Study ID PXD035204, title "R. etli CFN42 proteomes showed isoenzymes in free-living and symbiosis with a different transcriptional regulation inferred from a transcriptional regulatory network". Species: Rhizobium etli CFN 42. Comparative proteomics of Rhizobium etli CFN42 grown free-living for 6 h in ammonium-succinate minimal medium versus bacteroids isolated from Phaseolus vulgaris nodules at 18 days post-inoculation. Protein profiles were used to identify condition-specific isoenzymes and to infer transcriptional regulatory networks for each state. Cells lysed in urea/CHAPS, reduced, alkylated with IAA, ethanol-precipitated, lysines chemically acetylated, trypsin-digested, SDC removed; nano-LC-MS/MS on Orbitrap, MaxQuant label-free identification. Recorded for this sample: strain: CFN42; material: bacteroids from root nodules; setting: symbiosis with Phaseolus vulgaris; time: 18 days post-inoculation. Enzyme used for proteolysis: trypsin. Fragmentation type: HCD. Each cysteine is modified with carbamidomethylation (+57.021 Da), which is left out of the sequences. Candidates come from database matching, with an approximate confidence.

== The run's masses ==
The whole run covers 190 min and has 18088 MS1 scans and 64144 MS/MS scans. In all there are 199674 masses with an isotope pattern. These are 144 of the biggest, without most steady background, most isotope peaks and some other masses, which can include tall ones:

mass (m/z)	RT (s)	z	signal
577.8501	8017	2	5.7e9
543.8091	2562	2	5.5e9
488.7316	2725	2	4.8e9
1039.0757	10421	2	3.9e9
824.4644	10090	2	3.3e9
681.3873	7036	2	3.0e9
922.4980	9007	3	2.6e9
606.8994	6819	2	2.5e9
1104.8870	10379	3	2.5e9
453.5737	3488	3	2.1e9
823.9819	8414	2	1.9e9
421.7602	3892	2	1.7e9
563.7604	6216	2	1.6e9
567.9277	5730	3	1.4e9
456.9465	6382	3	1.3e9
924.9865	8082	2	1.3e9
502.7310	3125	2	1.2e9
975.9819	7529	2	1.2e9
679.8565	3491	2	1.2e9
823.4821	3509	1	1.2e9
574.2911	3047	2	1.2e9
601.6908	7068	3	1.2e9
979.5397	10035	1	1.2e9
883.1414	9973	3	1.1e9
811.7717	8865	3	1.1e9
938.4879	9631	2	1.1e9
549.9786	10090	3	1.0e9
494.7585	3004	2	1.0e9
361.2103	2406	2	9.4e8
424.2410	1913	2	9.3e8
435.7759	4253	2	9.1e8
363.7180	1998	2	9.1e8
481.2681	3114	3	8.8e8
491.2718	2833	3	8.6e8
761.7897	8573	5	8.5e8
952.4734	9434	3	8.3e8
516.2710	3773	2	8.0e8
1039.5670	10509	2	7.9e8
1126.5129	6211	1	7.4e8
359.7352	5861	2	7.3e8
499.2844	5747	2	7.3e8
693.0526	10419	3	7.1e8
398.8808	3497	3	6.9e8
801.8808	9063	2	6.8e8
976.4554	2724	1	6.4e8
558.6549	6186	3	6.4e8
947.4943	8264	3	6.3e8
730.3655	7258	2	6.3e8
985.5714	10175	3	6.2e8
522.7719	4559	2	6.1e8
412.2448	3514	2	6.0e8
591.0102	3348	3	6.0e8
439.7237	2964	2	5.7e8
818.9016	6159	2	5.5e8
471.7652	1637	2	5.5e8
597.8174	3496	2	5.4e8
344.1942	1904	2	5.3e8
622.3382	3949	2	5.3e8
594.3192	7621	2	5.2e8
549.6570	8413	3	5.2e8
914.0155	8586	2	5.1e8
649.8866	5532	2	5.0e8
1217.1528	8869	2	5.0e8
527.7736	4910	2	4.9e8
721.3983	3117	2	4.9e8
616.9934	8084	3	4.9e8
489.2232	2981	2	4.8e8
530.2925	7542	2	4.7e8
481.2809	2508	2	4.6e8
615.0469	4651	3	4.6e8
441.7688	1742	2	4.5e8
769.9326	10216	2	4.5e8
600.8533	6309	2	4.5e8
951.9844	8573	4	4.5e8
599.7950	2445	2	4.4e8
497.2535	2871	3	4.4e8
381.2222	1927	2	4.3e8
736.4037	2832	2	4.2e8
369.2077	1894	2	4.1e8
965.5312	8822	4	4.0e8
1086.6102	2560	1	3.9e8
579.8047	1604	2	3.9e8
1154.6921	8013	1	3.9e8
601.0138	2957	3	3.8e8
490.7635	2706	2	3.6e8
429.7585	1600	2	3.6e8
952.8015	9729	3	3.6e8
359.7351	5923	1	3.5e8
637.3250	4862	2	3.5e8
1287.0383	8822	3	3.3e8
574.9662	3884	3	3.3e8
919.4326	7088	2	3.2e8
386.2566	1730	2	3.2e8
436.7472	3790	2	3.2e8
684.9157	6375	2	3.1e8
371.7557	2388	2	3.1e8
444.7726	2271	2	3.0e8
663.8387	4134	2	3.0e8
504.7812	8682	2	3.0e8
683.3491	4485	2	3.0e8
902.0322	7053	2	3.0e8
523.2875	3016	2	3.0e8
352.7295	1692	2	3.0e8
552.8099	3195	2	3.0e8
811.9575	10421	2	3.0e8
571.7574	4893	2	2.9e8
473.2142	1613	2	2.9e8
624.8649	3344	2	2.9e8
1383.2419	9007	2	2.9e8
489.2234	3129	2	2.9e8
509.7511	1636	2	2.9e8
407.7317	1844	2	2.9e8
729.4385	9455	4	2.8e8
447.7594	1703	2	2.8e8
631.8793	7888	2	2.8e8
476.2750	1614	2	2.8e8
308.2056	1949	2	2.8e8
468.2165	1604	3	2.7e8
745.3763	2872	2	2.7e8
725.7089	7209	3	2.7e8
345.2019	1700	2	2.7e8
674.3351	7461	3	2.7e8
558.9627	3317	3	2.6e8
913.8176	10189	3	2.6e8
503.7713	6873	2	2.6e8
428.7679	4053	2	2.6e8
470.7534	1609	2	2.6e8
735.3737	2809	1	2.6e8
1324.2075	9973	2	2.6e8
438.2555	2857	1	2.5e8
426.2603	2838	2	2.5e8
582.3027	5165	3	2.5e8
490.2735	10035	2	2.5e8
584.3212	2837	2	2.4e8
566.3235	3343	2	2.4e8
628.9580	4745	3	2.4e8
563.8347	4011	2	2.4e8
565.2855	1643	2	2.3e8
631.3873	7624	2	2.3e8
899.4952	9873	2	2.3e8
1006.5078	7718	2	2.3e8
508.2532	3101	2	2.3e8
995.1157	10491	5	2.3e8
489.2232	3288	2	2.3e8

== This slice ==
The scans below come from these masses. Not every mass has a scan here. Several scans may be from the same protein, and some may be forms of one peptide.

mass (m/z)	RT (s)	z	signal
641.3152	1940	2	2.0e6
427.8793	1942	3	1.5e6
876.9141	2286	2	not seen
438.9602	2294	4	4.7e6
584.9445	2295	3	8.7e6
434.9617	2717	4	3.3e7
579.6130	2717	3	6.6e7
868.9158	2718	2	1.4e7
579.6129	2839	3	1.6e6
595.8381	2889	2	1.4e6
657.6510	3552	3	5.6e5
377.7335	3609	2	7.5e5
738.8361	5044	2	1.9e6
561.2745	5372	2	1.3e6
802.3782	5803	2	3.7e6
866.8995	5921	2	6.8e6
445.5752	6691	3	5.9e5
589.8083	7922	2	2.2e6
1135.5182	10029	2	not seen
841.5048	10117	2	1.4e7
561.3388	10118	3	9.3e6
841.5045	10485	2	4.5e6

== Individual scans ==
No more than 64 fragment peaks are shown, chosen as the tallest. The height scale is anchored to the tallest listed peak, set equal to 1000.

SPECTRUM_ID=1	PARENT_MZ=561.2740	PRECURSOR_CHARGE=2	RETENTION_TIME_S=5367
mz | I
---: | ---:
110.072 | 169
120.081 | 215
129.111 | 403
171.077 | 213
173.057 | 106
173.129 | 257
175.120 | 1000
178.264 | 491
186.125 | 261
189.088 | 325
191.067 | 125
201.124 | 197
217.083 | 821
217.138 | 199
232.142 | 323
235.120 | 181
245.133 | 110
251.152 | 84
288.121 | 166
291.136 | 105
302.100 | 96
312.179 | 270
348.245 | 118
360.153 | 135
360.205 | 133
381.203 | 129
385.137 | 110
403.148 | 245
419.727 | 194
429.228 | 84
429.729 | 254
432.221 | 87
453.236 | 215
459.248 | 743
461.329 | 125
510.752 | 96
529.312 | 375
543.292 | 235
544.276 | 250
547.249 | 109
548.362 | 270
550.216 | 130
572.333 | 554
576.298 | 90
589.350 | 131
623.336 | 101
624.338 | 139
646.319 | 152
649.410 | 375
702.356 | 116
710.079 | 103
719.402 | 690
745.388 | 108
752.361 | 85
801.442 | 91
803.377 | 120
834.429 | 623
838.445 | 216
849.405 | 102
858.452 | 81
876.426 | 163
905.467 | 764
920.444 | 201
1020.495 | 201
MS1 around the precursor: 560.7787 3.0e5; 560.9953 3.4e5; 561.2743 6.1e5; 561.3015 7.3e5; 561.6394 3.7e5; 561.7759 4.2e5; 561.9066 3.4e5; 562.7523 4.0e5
Call: TDADFIFHR 0.99
From: Transcriptional regulator protein, GntR family (RHE_PB00038, Q2K1W4)
Peak annotations: 110.072 = immonium H, 120.081 = immonium F, 175.120 = y1, 189.088 = a2, 217.083 = b2, 288.121 = b3, 302.100 = int DAD, 312.179 = y2, 360.205 = y5(2+), 385.137 = b4-18, 403.148 = b4, 453.236 = y7(2+), 459.248 = y3, 510.752 = y8(2+), 550.216 = b5, 572.333 = y4, 719.402 = y5, 834.429 = y6, 905.467 = y7, 1020.495 = y8

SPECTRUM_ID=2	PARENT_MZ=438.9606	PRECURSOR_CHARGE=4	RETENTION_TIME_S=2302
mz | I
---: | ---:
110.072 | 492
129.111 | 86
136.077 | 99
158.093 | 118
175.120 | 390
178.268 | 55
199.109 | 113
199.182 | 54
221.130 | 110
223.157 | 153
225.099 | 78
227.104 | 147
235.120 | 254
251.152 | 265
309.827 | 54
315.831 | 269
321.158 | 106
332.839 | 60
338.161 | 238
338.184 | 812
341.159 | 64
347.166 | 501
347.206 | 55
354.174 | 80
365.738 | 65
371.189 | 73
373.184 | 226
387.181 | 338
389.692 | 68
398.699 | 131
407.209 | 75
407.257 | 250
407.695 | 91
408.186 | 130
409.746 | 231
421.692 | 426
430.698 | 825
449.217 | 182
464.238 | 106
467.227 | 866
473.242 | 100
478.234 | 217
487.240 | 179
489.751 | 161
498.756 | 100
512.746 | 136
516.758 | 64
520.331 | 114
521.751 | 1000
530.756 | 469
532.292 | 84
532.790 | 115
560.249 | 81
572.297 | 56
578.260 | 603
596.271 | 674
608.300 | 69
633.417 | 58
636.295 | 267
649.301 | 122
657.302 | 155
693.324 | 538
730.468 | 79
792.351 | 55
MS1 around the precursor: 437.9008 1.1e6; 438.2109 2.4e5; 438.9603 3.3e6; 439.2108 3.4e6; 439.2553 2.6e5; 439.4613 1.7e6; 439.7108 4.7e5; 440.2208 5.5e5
Call: HLM(+15.99)THHSLSPEEYR 0.99
From: Transcriptional regulatory protein RosR (rosR, Q52741)
Peak annotations: 110.072 = immonium H, 136.077 = immonium Y, 158.093 = y1-17, 175.120 = y1, 199.109 = int PE-28, 223.157 = a2, 225.099 = int HS, 227.104 = int PE, 251.152 = b2, 321.158 = y2-17, 338.161 = y5-18(2+), 338.184 = y2, 347.166 = y5(2+), 354.174 = b9(3+), 373.184 = y9(3+), 387.181 = b6(2+), 421.692 = b7-18(2+), 430.698 = b7(2+), 449.217 = y3-18, 467.227 = y3, 478.234 = b8-18(2+), 487.240 = b8(2+), 521.751 = b9-18(2+), 530.756 = b9(2+), 572.297 = b5-64, 578.260 = y4-18, 596.271 = y4, 608.300 = a5, 636.295 = b5, 693.324 = y5

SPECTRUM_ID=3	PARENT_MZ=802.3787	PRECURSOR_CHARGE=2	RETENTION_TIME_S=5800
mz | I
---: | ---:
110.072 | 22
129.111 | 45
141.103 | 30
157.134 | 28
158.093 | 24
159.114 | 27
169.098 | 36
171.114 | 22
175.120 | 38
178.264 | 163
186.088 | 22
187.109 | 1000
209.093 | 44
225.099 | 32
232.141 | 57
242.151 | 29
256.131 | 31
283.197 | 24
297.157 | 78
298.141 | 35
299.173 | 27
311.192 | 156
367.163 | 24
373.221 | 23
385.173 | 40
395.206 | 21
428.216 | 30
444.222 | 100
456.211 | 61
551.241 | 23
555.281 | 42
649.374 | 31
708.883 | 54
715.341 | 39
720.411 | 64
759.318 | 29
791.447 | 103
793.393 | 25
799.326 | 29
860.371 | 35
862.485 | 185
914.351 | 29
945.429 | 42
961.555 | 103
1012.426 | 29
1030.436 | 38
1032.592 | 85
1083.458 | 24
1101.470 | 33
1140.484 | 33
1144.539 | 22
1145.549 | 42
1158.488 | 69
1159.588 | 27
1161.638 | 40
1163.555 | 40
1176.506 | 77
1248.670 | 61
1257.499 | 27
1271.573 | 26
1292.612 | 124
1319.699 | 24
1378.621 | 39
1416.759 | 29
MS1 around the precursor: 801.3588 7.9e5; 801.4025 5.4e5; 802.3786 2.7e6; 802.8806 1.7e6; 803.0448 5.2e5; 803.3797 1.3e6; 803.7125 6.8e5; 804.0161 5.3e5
Call: ALGGESEDTSTAGLQPA 0.90
From: C4-dicarboxylate transport protein (dctA, Q2K5Z8)
Peak annotations: 157.134 = a2, 169.098 = y2-18, 187.109 = y2, 242.151 = b3, 297.157 = y3-18, 298.141 = y3-17, 299.173 = b4, 428.216 = b5, 759.318 = b8, 860.371 = b9, 1030.436 = b11-18, 1101.470 = b12-18, 1158.488 = b13-18, 1176.506 = b13, 1271.573 = b14-18

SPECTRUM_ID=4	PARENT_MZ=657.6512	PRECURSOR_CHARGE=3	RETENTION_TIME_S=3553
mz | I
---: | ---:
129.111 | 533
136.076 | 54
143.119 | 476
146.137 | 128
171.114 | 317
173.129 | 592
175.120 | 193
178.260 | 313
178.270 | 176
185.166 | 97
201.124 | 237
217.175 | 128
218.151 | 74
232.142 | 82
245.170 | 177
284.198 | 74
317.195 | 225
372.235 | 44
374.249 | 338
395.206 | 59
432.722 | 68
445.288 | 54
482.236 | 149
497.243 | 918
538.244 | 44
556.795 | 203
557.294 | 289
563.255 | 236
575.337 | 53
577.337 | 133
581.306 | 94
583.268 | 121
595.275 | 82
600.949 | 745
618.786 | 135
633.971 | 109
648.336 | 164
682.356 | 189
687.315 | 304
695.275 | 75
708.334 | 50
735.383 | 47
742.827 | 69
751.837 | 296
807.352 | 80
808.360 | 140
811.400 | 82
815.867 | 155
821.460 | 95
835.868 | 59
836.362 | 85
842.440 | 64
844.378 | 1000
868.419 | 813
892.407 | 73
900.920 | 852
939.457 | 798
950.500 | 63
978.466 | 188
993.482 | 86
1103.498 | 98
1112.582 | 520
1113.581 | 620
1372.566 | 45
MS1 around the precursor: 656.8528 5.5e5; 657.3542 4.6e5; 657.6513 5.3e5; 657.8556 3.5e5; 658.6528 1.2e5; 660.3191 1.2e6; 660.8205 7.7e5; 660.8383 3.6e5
Call: AVLGQEHAGDERFEDAAR 0.99
From: Probable transcriptional regulator protein, TetR family (RHE_CH03289, Q2K533)
Peak annotations: 143.119 = a2, 171.114 = b2, 175.120 = y1, 284.198 = b3, 317.195 = y3, 432.722 = y7(2+), 497.243 = y8(2+), 563.255 = y15(3+), 583.268 = y10(2+), 600.949 = y16(3+), 618.786 = y11(2+), 633.971 = y17(3+), 687.315 = y12(2+), 708.334 = y6, 735.383 = b7, 742.827 = y13-18(2+), 751.837 = y13(2+), 807.352 = y14-17(2+), 815.867 = y14(2+), 835.868 = y15-17(2+), 844.378 = y15(2+), 892.407 = y16-17(2+), 900.920 = y16(2+), 978.466 = b10, 993.482 = y8

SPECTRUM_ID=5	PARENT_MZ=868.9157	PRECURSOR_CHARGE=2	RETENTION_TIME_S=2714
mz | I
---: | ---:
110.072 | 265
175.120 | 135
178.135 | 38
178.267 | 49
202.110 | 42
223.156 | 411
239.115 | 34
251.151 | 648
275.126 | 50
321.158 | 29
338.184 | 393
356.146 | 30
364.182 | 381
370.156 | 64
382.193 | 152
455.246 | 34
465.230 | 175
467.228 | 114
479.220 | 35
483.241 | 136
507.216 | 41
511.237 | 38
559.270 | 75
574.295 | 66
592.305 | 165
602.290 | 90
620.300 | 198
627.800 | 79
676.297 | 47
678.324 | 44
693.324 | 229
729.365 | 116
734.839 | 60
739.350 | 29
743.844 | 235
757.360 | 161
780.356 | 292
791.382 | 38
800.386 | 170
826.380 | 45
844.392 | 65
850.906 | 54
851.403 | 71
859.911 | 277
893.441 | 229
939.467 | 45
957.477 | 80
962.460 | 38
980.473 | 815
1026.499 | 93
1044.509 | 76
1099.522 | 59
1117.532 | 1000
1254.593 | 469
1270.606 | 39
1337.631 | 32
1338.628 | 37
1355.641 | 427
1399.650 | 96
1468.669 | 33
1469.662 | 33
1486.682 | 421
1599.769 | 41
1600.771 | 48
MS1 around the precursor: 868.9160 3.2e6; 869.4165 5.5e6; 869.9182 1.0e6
Relative to scan 2, this peptide measures about 16.00 Da lighter. The peaks in common include scan 2's b2, y1, y2, y3 and y5. Shifted by that mass: that scan's b5 to 620.300.
Call: HLMTHHSLSPEEYR 0.99
From: Transcriptional regulatory protein RosR (rosR, Q52741)
Peak annotations: 110.072 = immonium H, 175.120 = y1, 223.156 = a2, 239.115 = int TH, 251.151 = b2, 275.126 = int HH, 321.158 = y2-17, 338.184 = y2, 356.146 = int PEE, 364.182 = b3-18, 370.156 = int MTH, 382.193 = b3, 455.246 = a4, 465.230 = b4-18, 467.228 = y3, 483.241 = b4, 507.216 = int MTHH, 559.270 = y9(2+), 592.305 = a5, 602.290 = b5-18, 620.300 = b5, 627.800 = y10(2+), 676.297 = y5-17, 678.324 = y11(2+), 693.324 = y5, 729.365 = a6, 734.839 = y12-18(2+), 739.350 = b6-18, 743.844 = y12(2+), 757.360 = b6, 780.356 = y6, 791.382 = y13-18(2+), 800.386 = y13(2+), 826.380 = b7-18, 844.392 = b7, 859.911 = prec-18(2+), 893.441 = y7, 939.467 = b8-18, 957.477 = b8, 962.460 = y8-18, 980.473 = y8, 1026.499 = b9-18, 1044.509 = b9, 1099.522 = y9-18, 1117.532 = y9, 1254.593 = y10, 1270.606 = b11, 1337.631 = y11-18, 1338.628 = y11-18 M+1, 1355.641 = y11, 1399.650 = b12, 1468.669 = y12-18, 1469.662 = y12-17, 1486.682 = y12, 1599.769 = y13, 1600.771 = y13 M+1

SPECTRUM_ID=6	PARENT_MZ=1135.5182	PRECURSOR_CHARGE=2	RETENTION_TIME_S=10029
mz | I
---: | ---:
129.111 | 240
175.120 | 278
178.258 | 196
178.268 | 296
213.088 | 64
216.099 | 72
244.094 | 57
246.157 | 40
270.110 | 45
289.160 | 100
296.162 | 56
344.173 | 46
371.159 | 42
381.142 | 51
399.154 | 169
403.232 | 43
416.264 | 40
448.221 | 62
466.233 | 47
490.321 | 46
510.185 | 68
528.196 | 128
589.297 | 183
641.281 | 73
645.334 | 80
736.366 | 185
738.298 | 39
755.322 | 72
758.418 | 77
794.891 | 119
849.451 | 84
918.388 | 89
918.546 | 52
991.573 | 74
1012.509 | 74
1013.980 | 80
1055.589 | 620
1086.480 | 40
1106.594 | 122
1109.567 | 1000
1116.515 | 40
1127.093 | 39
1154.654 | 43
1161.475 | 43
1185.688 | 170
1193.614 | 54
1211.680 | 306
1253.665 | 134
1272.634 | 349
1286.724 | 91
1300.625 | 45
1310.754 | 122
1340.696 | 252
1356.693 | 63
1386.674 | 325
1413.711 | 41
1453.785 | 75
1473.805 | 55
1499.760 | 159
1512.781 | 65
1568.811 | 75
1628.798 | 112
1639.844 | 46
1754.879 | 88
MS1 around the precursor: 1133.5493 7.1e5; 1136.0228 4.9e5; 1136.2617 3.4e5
Call: NEPDGEELNYPYLFGEIDR 0.99
From: Hydroxypyruvate isomerase protein (RHE_PF00346, Q2JYV0)
Peak annotations: 175.120 = y1, 216.099 = a2, 244.094 = b2, 270.110 = int PDG, 399.154 = int EPDG, 403.232 = y3, 528.196 = int PDGEE, 589.297 = y5, 641.281 = int PDGEEL, 736.366 = y6, 849.451 = y7, 1012.509 = y8, 1013.980 = y17(2+), 1109.567 = y9, 1161.475 = b10, 1272.634 = y10, 1386.674 = y11, 1499.760 = y12, 1628.798 = y13

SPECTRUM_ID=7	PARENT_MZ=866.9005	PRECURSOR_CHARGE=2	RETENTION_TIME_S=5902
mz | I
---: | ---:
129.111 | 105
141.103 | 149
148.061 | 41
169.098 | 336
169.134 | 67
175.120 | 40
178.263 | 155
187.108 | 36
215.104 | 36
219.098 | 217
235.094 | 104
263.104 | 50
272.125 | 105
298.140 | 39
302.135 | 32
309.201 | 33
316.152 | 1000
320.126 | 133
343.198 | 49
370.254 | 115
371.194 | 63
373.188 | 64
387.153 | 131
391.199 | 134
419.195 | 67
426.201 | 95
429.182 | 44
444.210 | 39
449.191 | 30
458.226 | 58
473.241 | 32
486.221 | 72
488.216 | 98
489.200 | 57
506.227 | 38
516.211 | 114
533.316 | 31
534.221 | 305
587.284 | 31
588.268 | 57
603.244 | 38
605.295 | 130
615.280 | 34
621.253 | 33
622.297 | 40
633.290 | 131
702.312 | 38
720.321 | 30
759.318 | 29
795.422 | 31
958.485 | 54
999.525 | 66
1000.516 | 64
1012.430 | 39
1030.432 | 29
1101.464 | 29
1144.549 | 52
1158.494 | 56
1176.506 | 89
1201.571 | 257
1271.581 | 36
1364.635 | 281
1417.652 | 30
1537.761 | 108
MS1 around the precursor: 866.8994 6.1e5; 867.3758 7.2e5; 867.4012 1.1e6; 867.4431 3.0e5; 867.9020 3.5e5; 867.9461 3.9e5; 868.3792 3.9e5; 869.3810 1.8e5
Compared with scan 3, the neutral mass is about 129.04 Da heavier. Recurring here: scan 3's b8 and b13. Shifted by that mass: that scan's y2 to 316.152 (y3 here).
Call: ALGGESEDTSTAGLQPAE 0.90
From: C4-dicarboxylate transport protein (dctA, Q2K5Z8)
Peak annotations: 148.061 = y1, 219.098 = y2, 298.140 = y3-18, 316.152 = y3, 343.198 = int TAGL, 426.201 = y4-18, 444.210 = y4, 759.318 = b8, 1030.432 = b11-18, 1101.464 = b12-18, 1158.494 = b13-18, 1176.506 = b13, 1271.581 = b14-18, 1417.652 = b15

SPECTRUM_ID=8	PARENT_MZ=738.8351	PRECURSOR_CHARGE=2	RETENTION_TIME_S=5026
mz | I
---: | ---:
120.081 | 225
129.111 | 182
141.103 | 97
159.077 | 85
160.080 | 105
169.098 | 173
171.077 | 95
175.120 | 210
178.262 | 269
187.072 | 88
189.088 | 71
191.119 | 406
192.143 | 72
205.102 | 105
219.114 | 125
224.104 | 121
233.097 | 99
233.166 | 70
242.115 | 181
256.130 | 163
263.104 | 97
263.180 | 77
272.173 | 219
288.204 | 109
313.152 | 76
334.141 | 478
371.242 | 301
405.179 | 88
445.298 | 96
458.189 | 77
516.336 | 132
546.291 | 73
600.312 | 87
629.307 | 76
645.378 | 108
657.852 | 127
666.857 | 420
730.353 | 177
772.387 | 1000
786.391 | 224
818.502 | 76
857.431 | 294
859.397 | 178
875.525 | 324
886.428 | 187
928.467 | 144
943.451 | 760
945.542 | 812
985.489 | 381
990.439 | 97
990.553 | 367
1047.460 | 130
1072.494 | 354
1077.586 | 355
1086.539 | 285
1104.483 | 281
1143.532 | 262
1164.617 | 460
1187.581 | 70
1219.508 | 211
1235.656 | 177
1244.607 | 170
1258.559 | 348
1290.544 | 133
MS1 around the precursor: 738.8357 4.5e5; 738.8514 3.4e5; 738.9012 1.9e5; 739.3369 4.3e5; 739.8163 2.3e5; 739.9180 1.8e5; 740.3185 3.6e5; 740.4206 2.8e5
Call: AFDAEGNPEEEIR 0.99
From: Probable transcriptional regulator protein, TetR family (RHE_CH03289, Q2K533)
Peak annotations: 120.081 = immonium F, 175.120 = y1, 191.119 = a2, 219.114 = b2, 288.204 = y2, 334.141 = b3, 405.179 = b4, 546.291 = y4, 772.387 = y6, 886.428 = y7, 943.451 = y8, 1072.494 = y9, 1143.532 = y10, 1258.559 = y11
Probable co-eluting peptide: TSADGGMETSYGFR (2+, m/z 739.82): 189.088 = b2, 629.307 = y5, 730.353 = y6, 859.397 = y7, 990.439 = y8, 1047.460 = y9, 1104.483 = y10, 1219.508 = y11, 1290.544 = y12

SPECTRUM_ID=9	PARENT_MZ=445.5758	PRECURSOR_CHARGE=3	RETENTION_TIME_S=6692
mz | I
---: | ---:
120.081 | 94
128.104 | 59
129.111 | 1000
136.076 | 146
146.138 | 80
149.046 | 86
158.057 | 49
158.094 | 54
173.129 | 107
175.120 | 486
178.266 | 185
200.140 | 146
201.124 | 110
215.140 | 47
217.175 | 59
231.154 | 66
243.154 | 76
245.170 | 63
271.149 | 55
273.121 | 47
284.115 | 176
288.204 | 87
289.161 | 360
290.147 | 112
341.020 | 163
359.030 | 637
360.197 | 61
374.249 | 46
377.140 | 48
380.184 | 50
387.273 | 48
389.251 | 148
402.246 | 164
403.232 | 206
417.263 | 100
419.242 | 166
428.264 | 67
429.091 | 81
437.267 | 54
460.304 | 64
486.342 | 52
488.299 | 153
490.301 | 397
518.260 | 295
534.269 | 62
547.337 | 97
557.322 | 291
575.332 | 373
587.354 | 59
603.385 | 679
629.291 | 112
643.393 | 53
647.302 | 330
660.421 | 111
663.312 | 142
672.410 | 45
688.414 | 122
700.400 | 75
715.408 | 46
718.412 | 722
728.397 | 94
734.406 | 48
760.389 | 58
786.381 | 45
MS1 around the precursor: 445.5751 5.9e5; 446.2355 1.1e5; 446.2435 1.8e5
Call: RLFASLEDLDR 0.99
From: Hypothetical conserved protein (RHE_PB00098, Q2K224)
Peak annotations: 120.081 = immonium F, 158.094 = y1-17, 175.120 = y1, 273.121 = y2-17, 290.147 = y2, 403.232 = y3, 417.263 = b3, 460.304 = a4, 488.299 = b4, 518.260 = y4, 547.337 = a5, 557.322 = b5-18, 575.332 = b5, 629.291 = y5-18, 647.302 = y5, 660.421 = a6, 688.414 = b6, 760.389 = y6

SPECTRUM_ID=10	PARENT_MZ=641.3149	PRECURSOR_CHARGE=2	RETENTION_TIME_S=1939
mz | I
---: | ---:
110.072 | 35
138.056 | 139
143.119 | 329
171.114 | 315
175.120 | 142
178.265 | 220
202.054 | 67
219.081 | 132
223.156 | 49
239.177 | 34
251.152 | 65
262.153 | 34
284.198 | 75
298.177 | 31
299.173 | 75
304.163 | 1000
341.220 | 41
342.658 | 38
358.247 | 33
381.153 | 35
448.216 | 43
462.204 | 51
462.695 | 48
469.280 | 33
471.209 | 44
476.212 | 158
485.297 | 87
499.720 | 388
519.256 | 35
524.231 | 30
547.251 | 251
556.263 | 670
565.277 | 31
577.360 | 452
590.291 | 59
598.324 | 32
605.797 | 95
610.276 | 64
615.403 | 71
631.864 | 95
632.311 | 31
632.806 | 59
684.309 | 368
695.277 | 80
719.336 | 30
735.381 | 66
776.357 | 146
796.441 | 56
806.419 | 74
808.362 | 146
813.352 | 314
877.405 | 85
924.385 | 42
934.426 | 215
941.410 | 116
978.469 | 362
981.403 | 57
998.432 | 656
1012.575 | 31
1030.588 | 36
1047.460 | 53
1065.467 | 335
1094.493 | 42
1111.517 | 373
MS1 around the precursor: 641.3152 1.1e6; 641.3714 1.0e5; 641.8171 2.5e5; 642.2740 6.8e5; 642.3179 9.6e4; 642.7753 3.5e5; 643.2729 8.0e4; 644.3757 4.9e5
Relative to scan 4, this peptide measures about 689.32 Da lighter. Shared peaks include that scan's b2, b3, b7, b10 and y1. Moved by the same mass, divided by the ion's charge: scan 4's y8 to 304.163 (y2 here), y12(2+) to 342.658 (y6(2+) here), y14(2+) to 471.209 (y8(2+) here), y15(2+) to 499.720 (y9(2+) here), y16(2+) to 556.263 (y10(2+) here).
Call: AVLGQEHAGDER 0.99
From: Probable transcriptional regulator protein, TetR family (RHE_CH03289, Q2K533)
Peak annotations: 110.072 = immonium H, 143.119 = a2, 171.114 = b2, 175.120 = y1, 284.198 = b3, 299.173 = int LGQ, 304.163 = y2, 341.220 = b4, 342.658 = y6(2+), 381.153 = int HAGD, 462.204 = y8-18(2+), 462.695 = y8-17(2+), 469.280 = b5, 471.209 = y8(2+), 476.212 = y4, 499.720 = y9(2+), 547.251 = y5, 556.263 = y10(2+), 598.324 = b6, 605.797 = y11(2+), 632.311 = prec-18(2+), 632.806 = prec-17(2+), 684.309 = y6, 735.381 = b7, 806.419 = b8, 813.352 = y7, 924.385 = y8-17, 941.410 = y8, 978.469 = b10, 981.403 = y9-17, 998.432 = y9, 1094.493 = y10-17, 1111.517 = y10
Probable co-eluting peptide: AM(+15.99)MGTGEAAGESR (2+, m/z 642.27): 219.081 = b2, 262.153 = y2, 448.216 = y4, 519.256 = y5, 590.291 = y6, 719.336 = y7, 776.357 = y8, 877.405 = y9, 934.426 = y10, 1065.467 = y11

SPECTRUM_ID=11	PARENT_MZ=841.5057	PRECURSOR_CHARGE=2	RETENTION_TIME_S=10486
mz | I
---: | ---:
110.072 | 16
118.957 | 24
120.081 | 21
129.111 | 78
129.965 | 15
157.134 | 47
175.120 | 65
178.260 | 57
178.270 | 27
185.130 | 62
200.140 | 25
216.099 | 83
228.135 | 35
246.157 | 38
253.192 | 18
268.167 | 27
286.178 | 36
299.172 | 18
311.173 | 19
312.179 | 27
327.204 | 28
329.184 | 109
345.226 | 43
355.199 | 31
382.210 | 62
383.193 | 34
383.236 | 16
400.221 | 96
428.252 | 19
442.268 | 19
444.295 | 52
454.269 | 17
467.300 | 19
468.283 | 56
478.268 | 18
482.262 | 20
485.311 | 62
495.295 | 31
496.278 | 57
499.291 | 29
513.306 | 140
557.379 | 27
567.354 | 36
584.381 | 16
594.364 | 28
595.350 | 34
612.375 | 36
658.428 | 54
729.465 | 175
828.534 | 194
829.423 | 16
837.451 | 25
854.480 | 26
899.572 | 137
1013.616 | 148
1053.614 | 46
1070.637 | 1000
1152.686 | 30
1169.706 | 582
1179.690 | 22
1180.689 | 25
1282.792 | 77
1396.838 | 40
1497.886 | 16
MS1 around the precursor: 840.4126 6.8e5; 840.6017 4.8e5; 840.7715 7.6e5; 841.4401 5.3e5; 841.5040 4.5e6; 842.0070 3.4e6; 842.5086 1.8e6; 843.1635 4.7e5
Call: ALTNLVGNAVATIVVAR 0.99
From: C4-dicarboxylate transport protein (dctA, Q2K5Z8)
Peak annotations: 157.134 = a2, 175.120 = y1, 185.130 = b2, 200.140 = int NL-28, 216.099 = int TN, 228.135 = int NL, 246.157 = y2, 268.167 = b3-18, 286.178 = b3, 311.173 = int LTN-18, 327.204 = int NLV, 329.184 = int LTN, 345.226 = y3, 382.210 = b4-18, 383.193 = b4-17, 400.221 = b4, 428.252 = int TNLV, 442.268 = int LTNL, 444.295 = y4, 485.311 = a5, 495.295 = b5-18, 496.278 = b5-17, 513.306 = b5, 557.379 = y5, 584.381 = a6, 594.364 = b6-18, 595.350 = b6-17, 612.375 = b6, 658.428 = y6, 729.465 = y7, 828.534 = y8, 837.451 = b9-17, 854.480 = b9, 899.572 = y9, 1013.616 = y10, 1053.614 = y11-17, 1070.637 = y11, 1152.686 = y12-17, 1169.706 = y12, 1282.792 = y13, 1396.838 = y14, 1497.886 = y15

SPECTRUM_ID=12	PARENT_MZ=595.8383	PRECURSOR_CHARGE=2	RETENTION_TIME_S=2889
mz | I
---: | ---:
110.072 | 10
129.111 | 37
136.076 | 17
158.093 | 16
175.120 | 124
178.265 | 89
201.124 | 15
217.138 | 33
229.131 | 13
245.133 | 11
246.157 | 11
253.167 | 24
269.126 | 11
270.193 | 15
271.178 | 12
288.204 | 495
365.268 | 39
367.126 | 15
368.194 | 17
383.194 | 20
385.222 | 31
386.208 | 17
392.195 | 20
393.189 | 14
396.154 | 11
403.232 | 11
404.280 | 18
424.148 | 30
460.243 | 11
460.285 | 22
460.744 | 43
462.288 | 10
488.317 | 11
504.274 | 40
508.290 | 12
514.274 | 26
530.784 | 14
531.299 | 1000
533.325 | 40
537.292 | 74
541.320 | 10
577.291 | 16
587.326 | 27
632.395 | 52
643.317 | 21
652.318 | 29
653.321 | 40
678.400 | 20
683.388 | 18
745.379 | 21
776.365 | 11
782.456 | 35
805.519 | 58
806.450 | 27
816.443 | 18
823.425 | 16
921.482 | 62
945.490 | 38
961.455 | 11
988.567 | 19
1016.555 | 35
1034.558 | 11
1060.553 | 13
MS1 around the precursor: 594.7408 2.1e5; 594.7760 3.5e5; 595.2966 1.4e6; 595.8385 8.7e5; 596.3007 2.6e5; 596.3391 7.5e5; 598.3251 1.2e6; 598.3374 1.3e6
Call: LRDQGIVYAR 0.99
From: Transcriptional regulator protein, GntR family (RHE_PB00038, Q2K1W4)
Peak annotations: 136.076 = immonium Y, 158.093 = y1-17, 175.120 = y1, 229.131 = y2-17, 246.157 = y2, 253.167 = b2-17, 270.193 = b2, 368.194 = b3-17, 385.222 = b3, 392.195 = y3-17, 508.290 = y4, 530.784 = y9-17(2+), 587.326 = prec-17(2+), 678.400 = y6, 683.388 = b6, 782.456 = b7, 806.450 = y7, 921.482 = y8, 988.567 = a9, 1016.555 = b9, 1060.553 = y9-17

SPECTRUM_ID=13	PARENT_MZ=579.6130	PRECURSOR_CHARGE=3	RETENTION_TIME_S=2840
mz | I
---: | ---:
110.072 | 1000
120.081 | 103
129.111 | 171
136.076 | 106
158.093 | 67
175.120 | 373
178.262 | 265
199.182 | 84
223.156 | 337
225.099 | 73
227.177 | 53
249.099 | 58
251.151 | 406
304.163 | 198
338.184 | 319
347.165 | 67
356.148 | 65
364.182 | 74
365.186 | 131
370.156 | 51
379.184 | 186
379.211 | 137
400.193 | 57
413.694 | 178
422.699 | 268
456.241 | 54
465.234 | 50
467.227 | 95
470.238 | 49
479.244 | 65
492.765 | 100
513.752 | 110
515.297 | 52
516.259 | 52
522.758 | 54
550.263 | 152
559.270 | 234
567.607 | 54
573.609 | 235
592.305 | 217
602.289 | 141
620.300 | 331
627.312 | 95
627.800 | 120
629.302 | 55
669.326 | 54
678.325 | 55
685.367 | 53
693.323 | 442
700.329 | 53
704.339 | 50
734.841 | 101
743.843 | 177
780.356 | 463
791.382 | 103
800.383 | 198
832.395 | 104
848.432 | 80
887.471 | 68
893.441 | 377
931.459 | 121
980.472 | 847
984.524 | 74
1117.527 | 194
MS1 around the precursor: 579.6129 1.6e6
Same neutral mass as scan 5, in a different charge state, but 2 min later. The peaks in common include that scan's y7, y8, y9, y9(2+), y10(2+), y11(2+), y12(2+) and y13(2+).
Call: HLMTHHSLSPEEYR 0.99
From: Transcriptional regulatory protein RosR (rosR, Q52741)
Peak annotations: 110.072 = immonium H, 136.076 = immonium Y, 158.093 = y1-17, 175.120 = y1, 223.156 = a2, 225.099 = int HS, 251.151 = b2, 338.184 = y2, 347.165 = y5(2+), 356.148 = int PEE, 364.182 = b3-18, 370.156 = int MTH, 379.184 = b6(2+), 413.694 = b7-18(2+), 422.699 = b7(2+), 465.234 = b4-18, 467.227 = y3, 470.238 = b8-18(2+), 479.244 = b8(2+), 513.752 = b9-18(2+), 522.758 = b9(2+), 550.263 = y9-18(2+), 559.270 = y9(2+), 573.609 = prec-18(3+), 592.305 = a5, 602.289 = b5-18, 620.300 = b5, 627.800 = y10(2+), 678.325 = y11(2+), 693.323 = y5, 700.329 = b12(2+), 734.841 = y12-18(2+), 743.843 = y12(2+), 780.356 = y6, 791.382 = y13-18(2+), 800.383 = y13(2+), 893.441 = y7, 980.472 = y8, 1117.527 = y9

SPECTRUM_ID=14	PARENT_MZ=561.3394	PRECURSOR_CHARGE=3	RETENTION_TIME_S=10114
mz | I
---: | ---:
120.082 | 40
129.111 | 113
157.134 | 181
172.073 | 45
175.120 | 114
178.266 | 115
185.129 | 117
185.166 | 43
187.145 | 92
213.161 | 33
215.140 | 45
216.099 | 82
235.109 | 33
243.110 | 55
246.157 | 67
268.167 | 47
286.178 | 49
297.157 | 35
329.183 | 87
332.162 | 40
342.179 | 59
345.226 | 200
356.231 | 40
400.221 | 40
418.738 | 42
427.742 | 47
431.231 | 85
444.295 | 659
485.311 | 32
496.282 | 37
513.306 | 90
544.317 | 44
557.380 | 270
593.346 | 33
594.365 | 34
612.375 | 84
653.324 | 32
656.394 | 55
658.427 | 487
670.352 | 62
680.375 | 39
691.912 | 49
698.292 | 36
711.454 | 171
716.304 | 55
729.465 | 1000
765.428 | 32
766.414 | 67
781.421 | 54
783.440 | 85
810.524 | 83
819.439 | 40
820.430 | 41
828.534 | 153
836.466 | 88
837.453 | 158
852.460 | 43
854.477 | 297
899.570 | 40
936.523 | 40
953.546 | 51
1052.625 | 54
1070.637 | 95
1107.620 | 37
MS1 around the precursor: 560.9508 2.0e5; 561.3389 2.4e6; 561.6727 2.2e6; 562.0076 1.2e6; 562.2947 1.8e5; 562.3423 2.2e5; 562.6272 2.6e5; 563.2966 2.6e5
The same neutral mass as scan 11, at another charge, but 6 min earlier. Recurring here: that scan's y3, y4, y5, y6, y7, y8, y9 and y11.
Call: ALTNLVGNAVATIVVAR 0.99
From: C4-dicarboxylate transport protein (dctA, Q2K5Z8)
Peak annotations: 157.134 = a2, 172.073 = int GN, 175.120 = y1, 185.129 = b2, 185.166 = int LV-28, 187.145 = int LT-28, 213.161 = int LV, 215.140 = int LT, 216.099 = int TN, 243.110 = int GNA, 246.157 = y2, 268.167 = b3-18, 286.178 = b3, 329.183 = int LTN, 342.179 = int VGNA, 345.226 = y3, 356.231 = y7-18(2+), 400.221 = b4, 444.295 = y4, 485.311 = a5, 496.282 = b5-17, 513.306 = b5, 557.380 = y5, 594.365 = b6-18, 612.375 = b6, 658.427 = y6, 711.454 = y7-18, 729.465 = y7, 765.428 = b8-18, 766.414 = b8-17, 783.440 = b8, 810.524 = y8-18, 828.534 = y8, 836.466 = b9-18, 837.453 = b9-17, 854.477 = b9, 899.570 = y9, 936.523 = b10-17, 953.546 = b10, 1052.625 = y11-18, 1070.637 = y11, 1107.620 = b12-18

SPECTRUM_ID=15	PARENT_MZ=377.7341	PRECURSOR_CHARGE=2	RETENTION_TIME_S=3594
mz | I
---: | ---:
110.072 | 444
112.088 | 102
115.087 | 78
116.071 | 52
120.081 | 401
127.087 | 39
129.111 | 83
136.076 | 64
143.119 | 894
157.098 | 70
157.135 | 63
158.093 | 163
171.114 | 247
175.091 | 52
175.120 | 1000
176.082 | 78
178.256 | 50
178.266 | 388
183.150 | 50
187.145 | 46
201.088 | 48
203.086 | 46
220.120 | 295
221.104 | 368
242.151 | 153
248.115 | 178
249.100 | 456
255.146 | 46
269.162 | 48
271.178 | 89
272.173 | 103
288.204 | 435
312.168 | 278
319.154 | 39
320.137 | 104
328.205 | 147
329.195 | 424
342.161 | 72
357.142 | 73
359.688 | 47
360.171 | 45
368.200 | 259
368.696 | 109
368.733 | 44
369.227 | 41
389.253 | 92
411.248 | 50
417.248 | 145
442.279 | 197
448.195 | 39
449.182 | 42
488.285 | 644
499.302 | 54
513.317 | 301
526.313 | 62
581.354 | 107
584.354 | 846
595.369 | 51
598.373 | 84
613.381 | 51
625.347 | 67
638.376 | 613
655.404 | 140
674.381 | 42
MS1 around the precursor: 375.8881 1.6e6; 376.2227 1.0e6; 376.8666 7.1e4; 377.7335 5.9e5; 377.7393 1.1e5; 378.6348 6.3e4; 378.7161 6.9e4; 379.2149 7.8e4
Call: GIAALPGR 0.95
From: Hydroxypyruvate isomerase protein (RHE_PF00346, Q2JYV0)
Peak annotations: 112.088 = immonium R-17, 143.119 = a2, 158.093 = y1-17, 171.114 = b2, 175.120 = y1, 242.151 = b3, 312.168 = y3-17, 329.195 = y3, 368.733 = prec-18(2+), 442.279 = y4, 513.317 = y5, 584.354 = y6

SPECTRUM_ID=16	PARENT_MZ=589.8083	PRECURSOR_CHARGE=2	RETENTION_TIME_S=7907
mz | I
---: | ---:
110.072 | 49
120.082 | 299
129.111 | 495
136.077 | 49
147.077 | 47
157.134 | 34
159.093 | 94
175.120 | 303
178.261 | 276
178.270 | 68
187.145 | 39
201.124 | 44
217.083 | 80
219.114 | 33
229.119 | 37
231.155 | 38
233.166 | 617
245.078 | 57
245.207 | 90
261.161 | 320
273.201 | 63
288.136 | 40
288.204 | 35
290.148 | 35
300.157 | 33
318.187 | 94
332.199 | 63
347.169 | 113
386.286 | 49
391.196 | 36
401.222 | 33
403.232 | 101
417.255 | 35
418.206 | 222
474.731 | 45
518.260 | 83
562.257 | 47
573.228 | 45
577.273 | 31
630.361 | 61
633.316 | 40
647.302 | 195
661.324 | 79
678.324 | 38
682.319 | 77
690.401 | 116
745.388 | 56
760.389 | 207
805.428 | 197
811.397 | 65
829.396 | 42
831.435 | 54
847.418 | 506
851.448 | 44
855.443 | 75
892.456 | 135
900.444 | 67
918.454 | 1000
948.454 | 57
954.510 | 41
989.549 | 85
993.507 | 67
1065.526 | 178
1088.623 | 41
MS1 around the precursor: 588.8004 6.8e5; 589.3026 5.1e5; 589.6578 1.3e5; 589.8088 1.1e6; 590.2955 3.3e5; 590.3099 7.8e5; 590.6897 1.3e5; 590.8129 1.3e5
Against scan 9, the neutral mass is about 156.10 Da lighter. The peaks in common include that scan's y1, y2, y3, y4, y5 and y6. Moved by the same mass: that scan's b3 to 261.161 (b2 here), b4 to 332.199 (b3 here).
Call: LFASLEDLDR 0.99
From: Hypothetical conserved protein (RHE_PB00098, Q2K224)
Peak annotations: 120.082 = immonium F, 175.120 = y1, 201.124 = int SL, 217.083 = int ED-28, 219.114 = int FA, 229.119 = int DL, 233.166 = a2, 245.078 = int ED, 261.161 = b2, 290.148 = y2, 332.199 = b3, 401.222 = b4-18, 403.232 = y3, 518.260 = y4, 647.302 = y5, 760.389 = y6, 847.418 = y7, 900.444 = y8-18, 918.454 = y8, 1065.526 = y9

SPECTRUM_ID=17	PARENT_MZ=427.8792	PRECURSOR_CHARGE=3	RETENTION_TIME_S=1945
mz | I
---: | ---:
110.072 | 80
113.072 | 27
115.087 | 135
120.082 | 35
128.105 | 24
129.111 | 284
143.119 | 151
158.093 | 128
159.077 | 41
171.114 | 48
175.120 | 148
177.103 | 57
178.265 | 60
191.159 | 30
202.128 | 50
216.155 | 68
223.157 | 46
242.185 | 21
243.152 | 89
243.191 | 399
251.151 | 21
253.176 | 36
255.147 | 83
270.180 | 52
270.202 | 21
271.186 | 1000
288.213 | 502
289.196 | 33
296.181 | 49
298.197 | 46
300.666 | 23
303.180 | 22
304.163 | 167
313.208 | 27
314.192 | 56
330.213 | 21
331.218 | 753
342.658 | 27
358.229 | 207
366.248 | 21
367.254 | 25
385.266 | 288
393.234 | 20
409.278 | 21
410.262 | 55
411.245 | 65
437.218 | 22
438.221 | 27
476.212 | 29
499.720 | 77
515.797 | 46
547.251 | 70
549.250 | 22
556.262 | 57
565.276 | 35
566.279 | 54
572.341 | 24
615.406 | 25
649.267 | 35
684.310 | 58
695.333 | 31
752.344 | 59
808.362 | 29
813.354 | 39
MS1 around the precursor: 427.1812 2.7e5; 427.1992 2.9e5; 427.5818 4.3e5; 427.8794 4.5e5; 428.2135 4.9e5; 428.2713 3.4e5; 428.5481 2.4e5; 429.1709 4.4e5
The same neutral mass as scan 10, in a different charge state and at about the same time. Shared peaks include that scan's y2, y4, y5, y6, y6(2+), y7, y9(2+) and y10(2+).
Call: AVLGQEHAGDER 0.99
From: Probable transcriptional regulator protein, TetR family (RHE_CH03289, Q2K533)
Peak annotations: 110.072 = immonium H, 143.119 = a2, 158.093 = y1-17, 171.114 = b2, 175.120 = y1, 304.163 = y2, 342.658 = y6(2+), 476.212 = y4, 499.720 = y9(2+), 547.251 = y5, 556.262 = y10(2+), 684.310 = y6, 813.354 = y7

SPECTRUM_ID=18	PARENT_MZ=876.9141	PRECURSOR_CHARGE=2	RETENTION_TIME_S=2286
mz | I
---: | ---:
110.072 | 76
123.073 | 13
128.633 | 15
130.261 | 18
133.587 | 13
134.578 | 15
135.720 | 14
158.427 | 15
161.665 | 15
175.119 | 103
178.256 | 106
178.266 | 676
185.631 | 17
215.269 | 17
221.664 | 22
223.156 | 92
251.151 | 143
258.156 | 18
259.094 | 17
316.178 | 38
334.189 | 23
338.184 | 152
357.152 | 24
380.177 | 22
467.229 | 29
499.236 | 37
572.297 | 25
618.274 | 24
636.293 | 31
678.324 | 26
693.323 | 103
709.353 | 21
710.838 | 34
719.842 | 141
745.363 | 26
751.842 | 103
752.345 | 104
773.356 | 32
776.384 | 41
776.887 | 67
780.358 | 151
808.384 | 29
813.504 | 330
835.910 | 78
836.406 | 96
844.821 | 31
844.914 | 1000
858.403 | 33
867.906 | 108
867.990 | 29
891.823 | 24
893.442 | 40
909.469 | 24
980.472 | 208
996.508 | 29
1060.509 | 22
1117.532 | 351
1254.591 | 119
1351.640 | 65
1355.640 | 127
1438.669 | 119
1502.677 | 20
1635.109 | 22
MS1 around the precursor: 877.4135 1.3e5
The same neutral mass as scan 2, in a different charge state and at about the same time. Recurring here: scan 2's b2, b5, y1, y2, y3 and y5.
Call: HLM(+15.99)THHSLSPEEYR 0.99
From: Transcriptional regulatory protein RosR (rosR, Q52741)
Peak annotations: 110.072 = immonium H, 175.119 = y1, 223.156 = a2, 251.151 = b2, 334.189 = b3-64, 338.184 = y2, 380.177 = b3-18, 467.229 = y3, 499.236 = b4, 572.297 = b5-64, 636.293 = b5, 678.324 = y11(2+), 693.323 = y5, 709.353 = b6-64, 719.842 = y12-64(2+), 745.363 = a6, 751.842 = y12(2+), 752.345 = y12(2+) M+1, 773.356 = b6, 776.384 = y13-64(2+), 776.887 = y13-64(2+) M+1, 780.358 = y6, 808.384 = y13(2+), 844.914 = prec-64(2+), 867.906 = prec-18(2+), 893.442 = y7, 909.469 = b8-64, 980.472 = y8, 996.508 = b9-64, 1060.509 = b9, 1117.532 = y9, 1254.591 = y10, 1351.640 = b12-64, 1355.640 = y11, 1438.669 = y12-64, 1502.677 = y12

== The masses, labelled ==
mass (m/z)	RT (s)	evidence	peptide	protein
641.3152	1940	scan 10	AVLGQEHAGDER	Probable transcriptional regulator protein, TetR family (Q2K533)
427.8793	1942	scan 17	AVLGQEHAGDER	Probable transcriptional regulator protein, TetR family (Q2K533)
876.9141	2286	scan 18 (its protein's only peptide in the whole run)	HLM(+15.99)THHSLSPEEYR	rosR (rests on one peptide)
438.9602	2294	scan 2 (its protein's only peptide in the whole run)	HLM(+15.99)THHSLSPEEYR	rosR (rests on one peptide)
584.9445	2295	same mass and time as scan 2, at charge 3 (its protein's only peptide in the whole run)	HLM(+15.99)THHSLSPEEYR	rosR (rests on one peptide)
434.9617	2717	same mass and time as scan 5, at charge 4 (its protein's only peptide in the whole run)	HLMTHHSLSPEEYR	rosR (rests on one peptide)
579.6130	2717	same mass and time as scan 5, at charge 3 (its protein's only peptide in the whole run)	HLMTHHSLSPEEYR	rosR (rests on one peptide)
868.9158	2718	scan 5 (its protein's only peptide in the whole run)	HLMTHHSLSPEEYR	rosR (rests on one peptide)
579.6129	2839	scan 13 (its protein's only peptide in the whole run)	HLMTHHSLSPEEYR	rosR (rests on one peptide)
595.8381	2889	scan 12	LRDQGIVYAR	Transcriptional regulator protein, GntR family (Q2K1W4)
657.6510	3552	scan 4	AVLGQEHAGDERFEDAAR	Probable transcriptional regulator protein, TetR family (Q2K533)
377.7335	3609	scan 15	GIAALPGR	Hydroxypyruvate isomerase protein (Q2JYV0)
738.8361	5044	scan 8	AFDAEGNPEEEIR	Probable transcriptional regulator protein, TetR family (Q2K533)
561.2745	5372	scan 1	TDADFIFHR	Transcriptional regulator protein, GntR family (Q2K1W4)
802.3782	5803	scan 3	ALGGESEDTSTAGLQPA	dctA
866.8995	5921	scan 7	ALGGESEDTSTAGLQPAE	dctA
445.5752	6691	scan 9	RLFASLEDLDR	Hypothetical conserved protein (Q2K224)
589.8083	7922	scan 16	LFASLEDLDR	Hypothetical conserved protein (Q2K224)
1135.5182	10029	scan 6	NEPDGEELNYPYLFGEIDR	Hydroxypyruvate isomerase protein (Q2JYV0)
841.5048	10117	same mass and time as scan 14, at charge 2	ALTNLVGNAVATIVVAR	dctA
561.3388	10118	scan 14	ALTNLVGNAVATIVVAR	dctA
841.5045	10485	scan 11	ALTNLVGNAVATIVVAR	dctA

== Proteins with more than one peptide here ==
- Scans 1 and 12: 2 peptides of Transcriptional regulator protein, GntR family (RHE_PB00038, Q2K1W4). These scans cover residues 74-83 and 159-167 of its 254 residues.
- Scans 3, 7, 11 and 14: 3 peptides of C4-dicarboxylate transport protein (dctA, Q2K5Z8). These scans cover residues 397-413 and 426-443 of its 443 residues.
- Scans 4, 8, 10 and 17: 3 peptides of Probable transcriptional regulator protein, TetR family (RHE_CH03289, Q2K533). These scans cover residues 83-95 and 182-199 of its 216 residues.
- Scans 6 and 15: 2 peptides of Hydroxypyruvate isomerase protein (RHE_PF00346, Q2JYV0). These scans cover residues 72-79 and 210-228 of its 258 residues.
- Scans 9 and 16: 2 peptides of Hypothetical conserved protein (RHE_PB00098, Q2K224). These scans cover residues 96-106 of its 107 residues.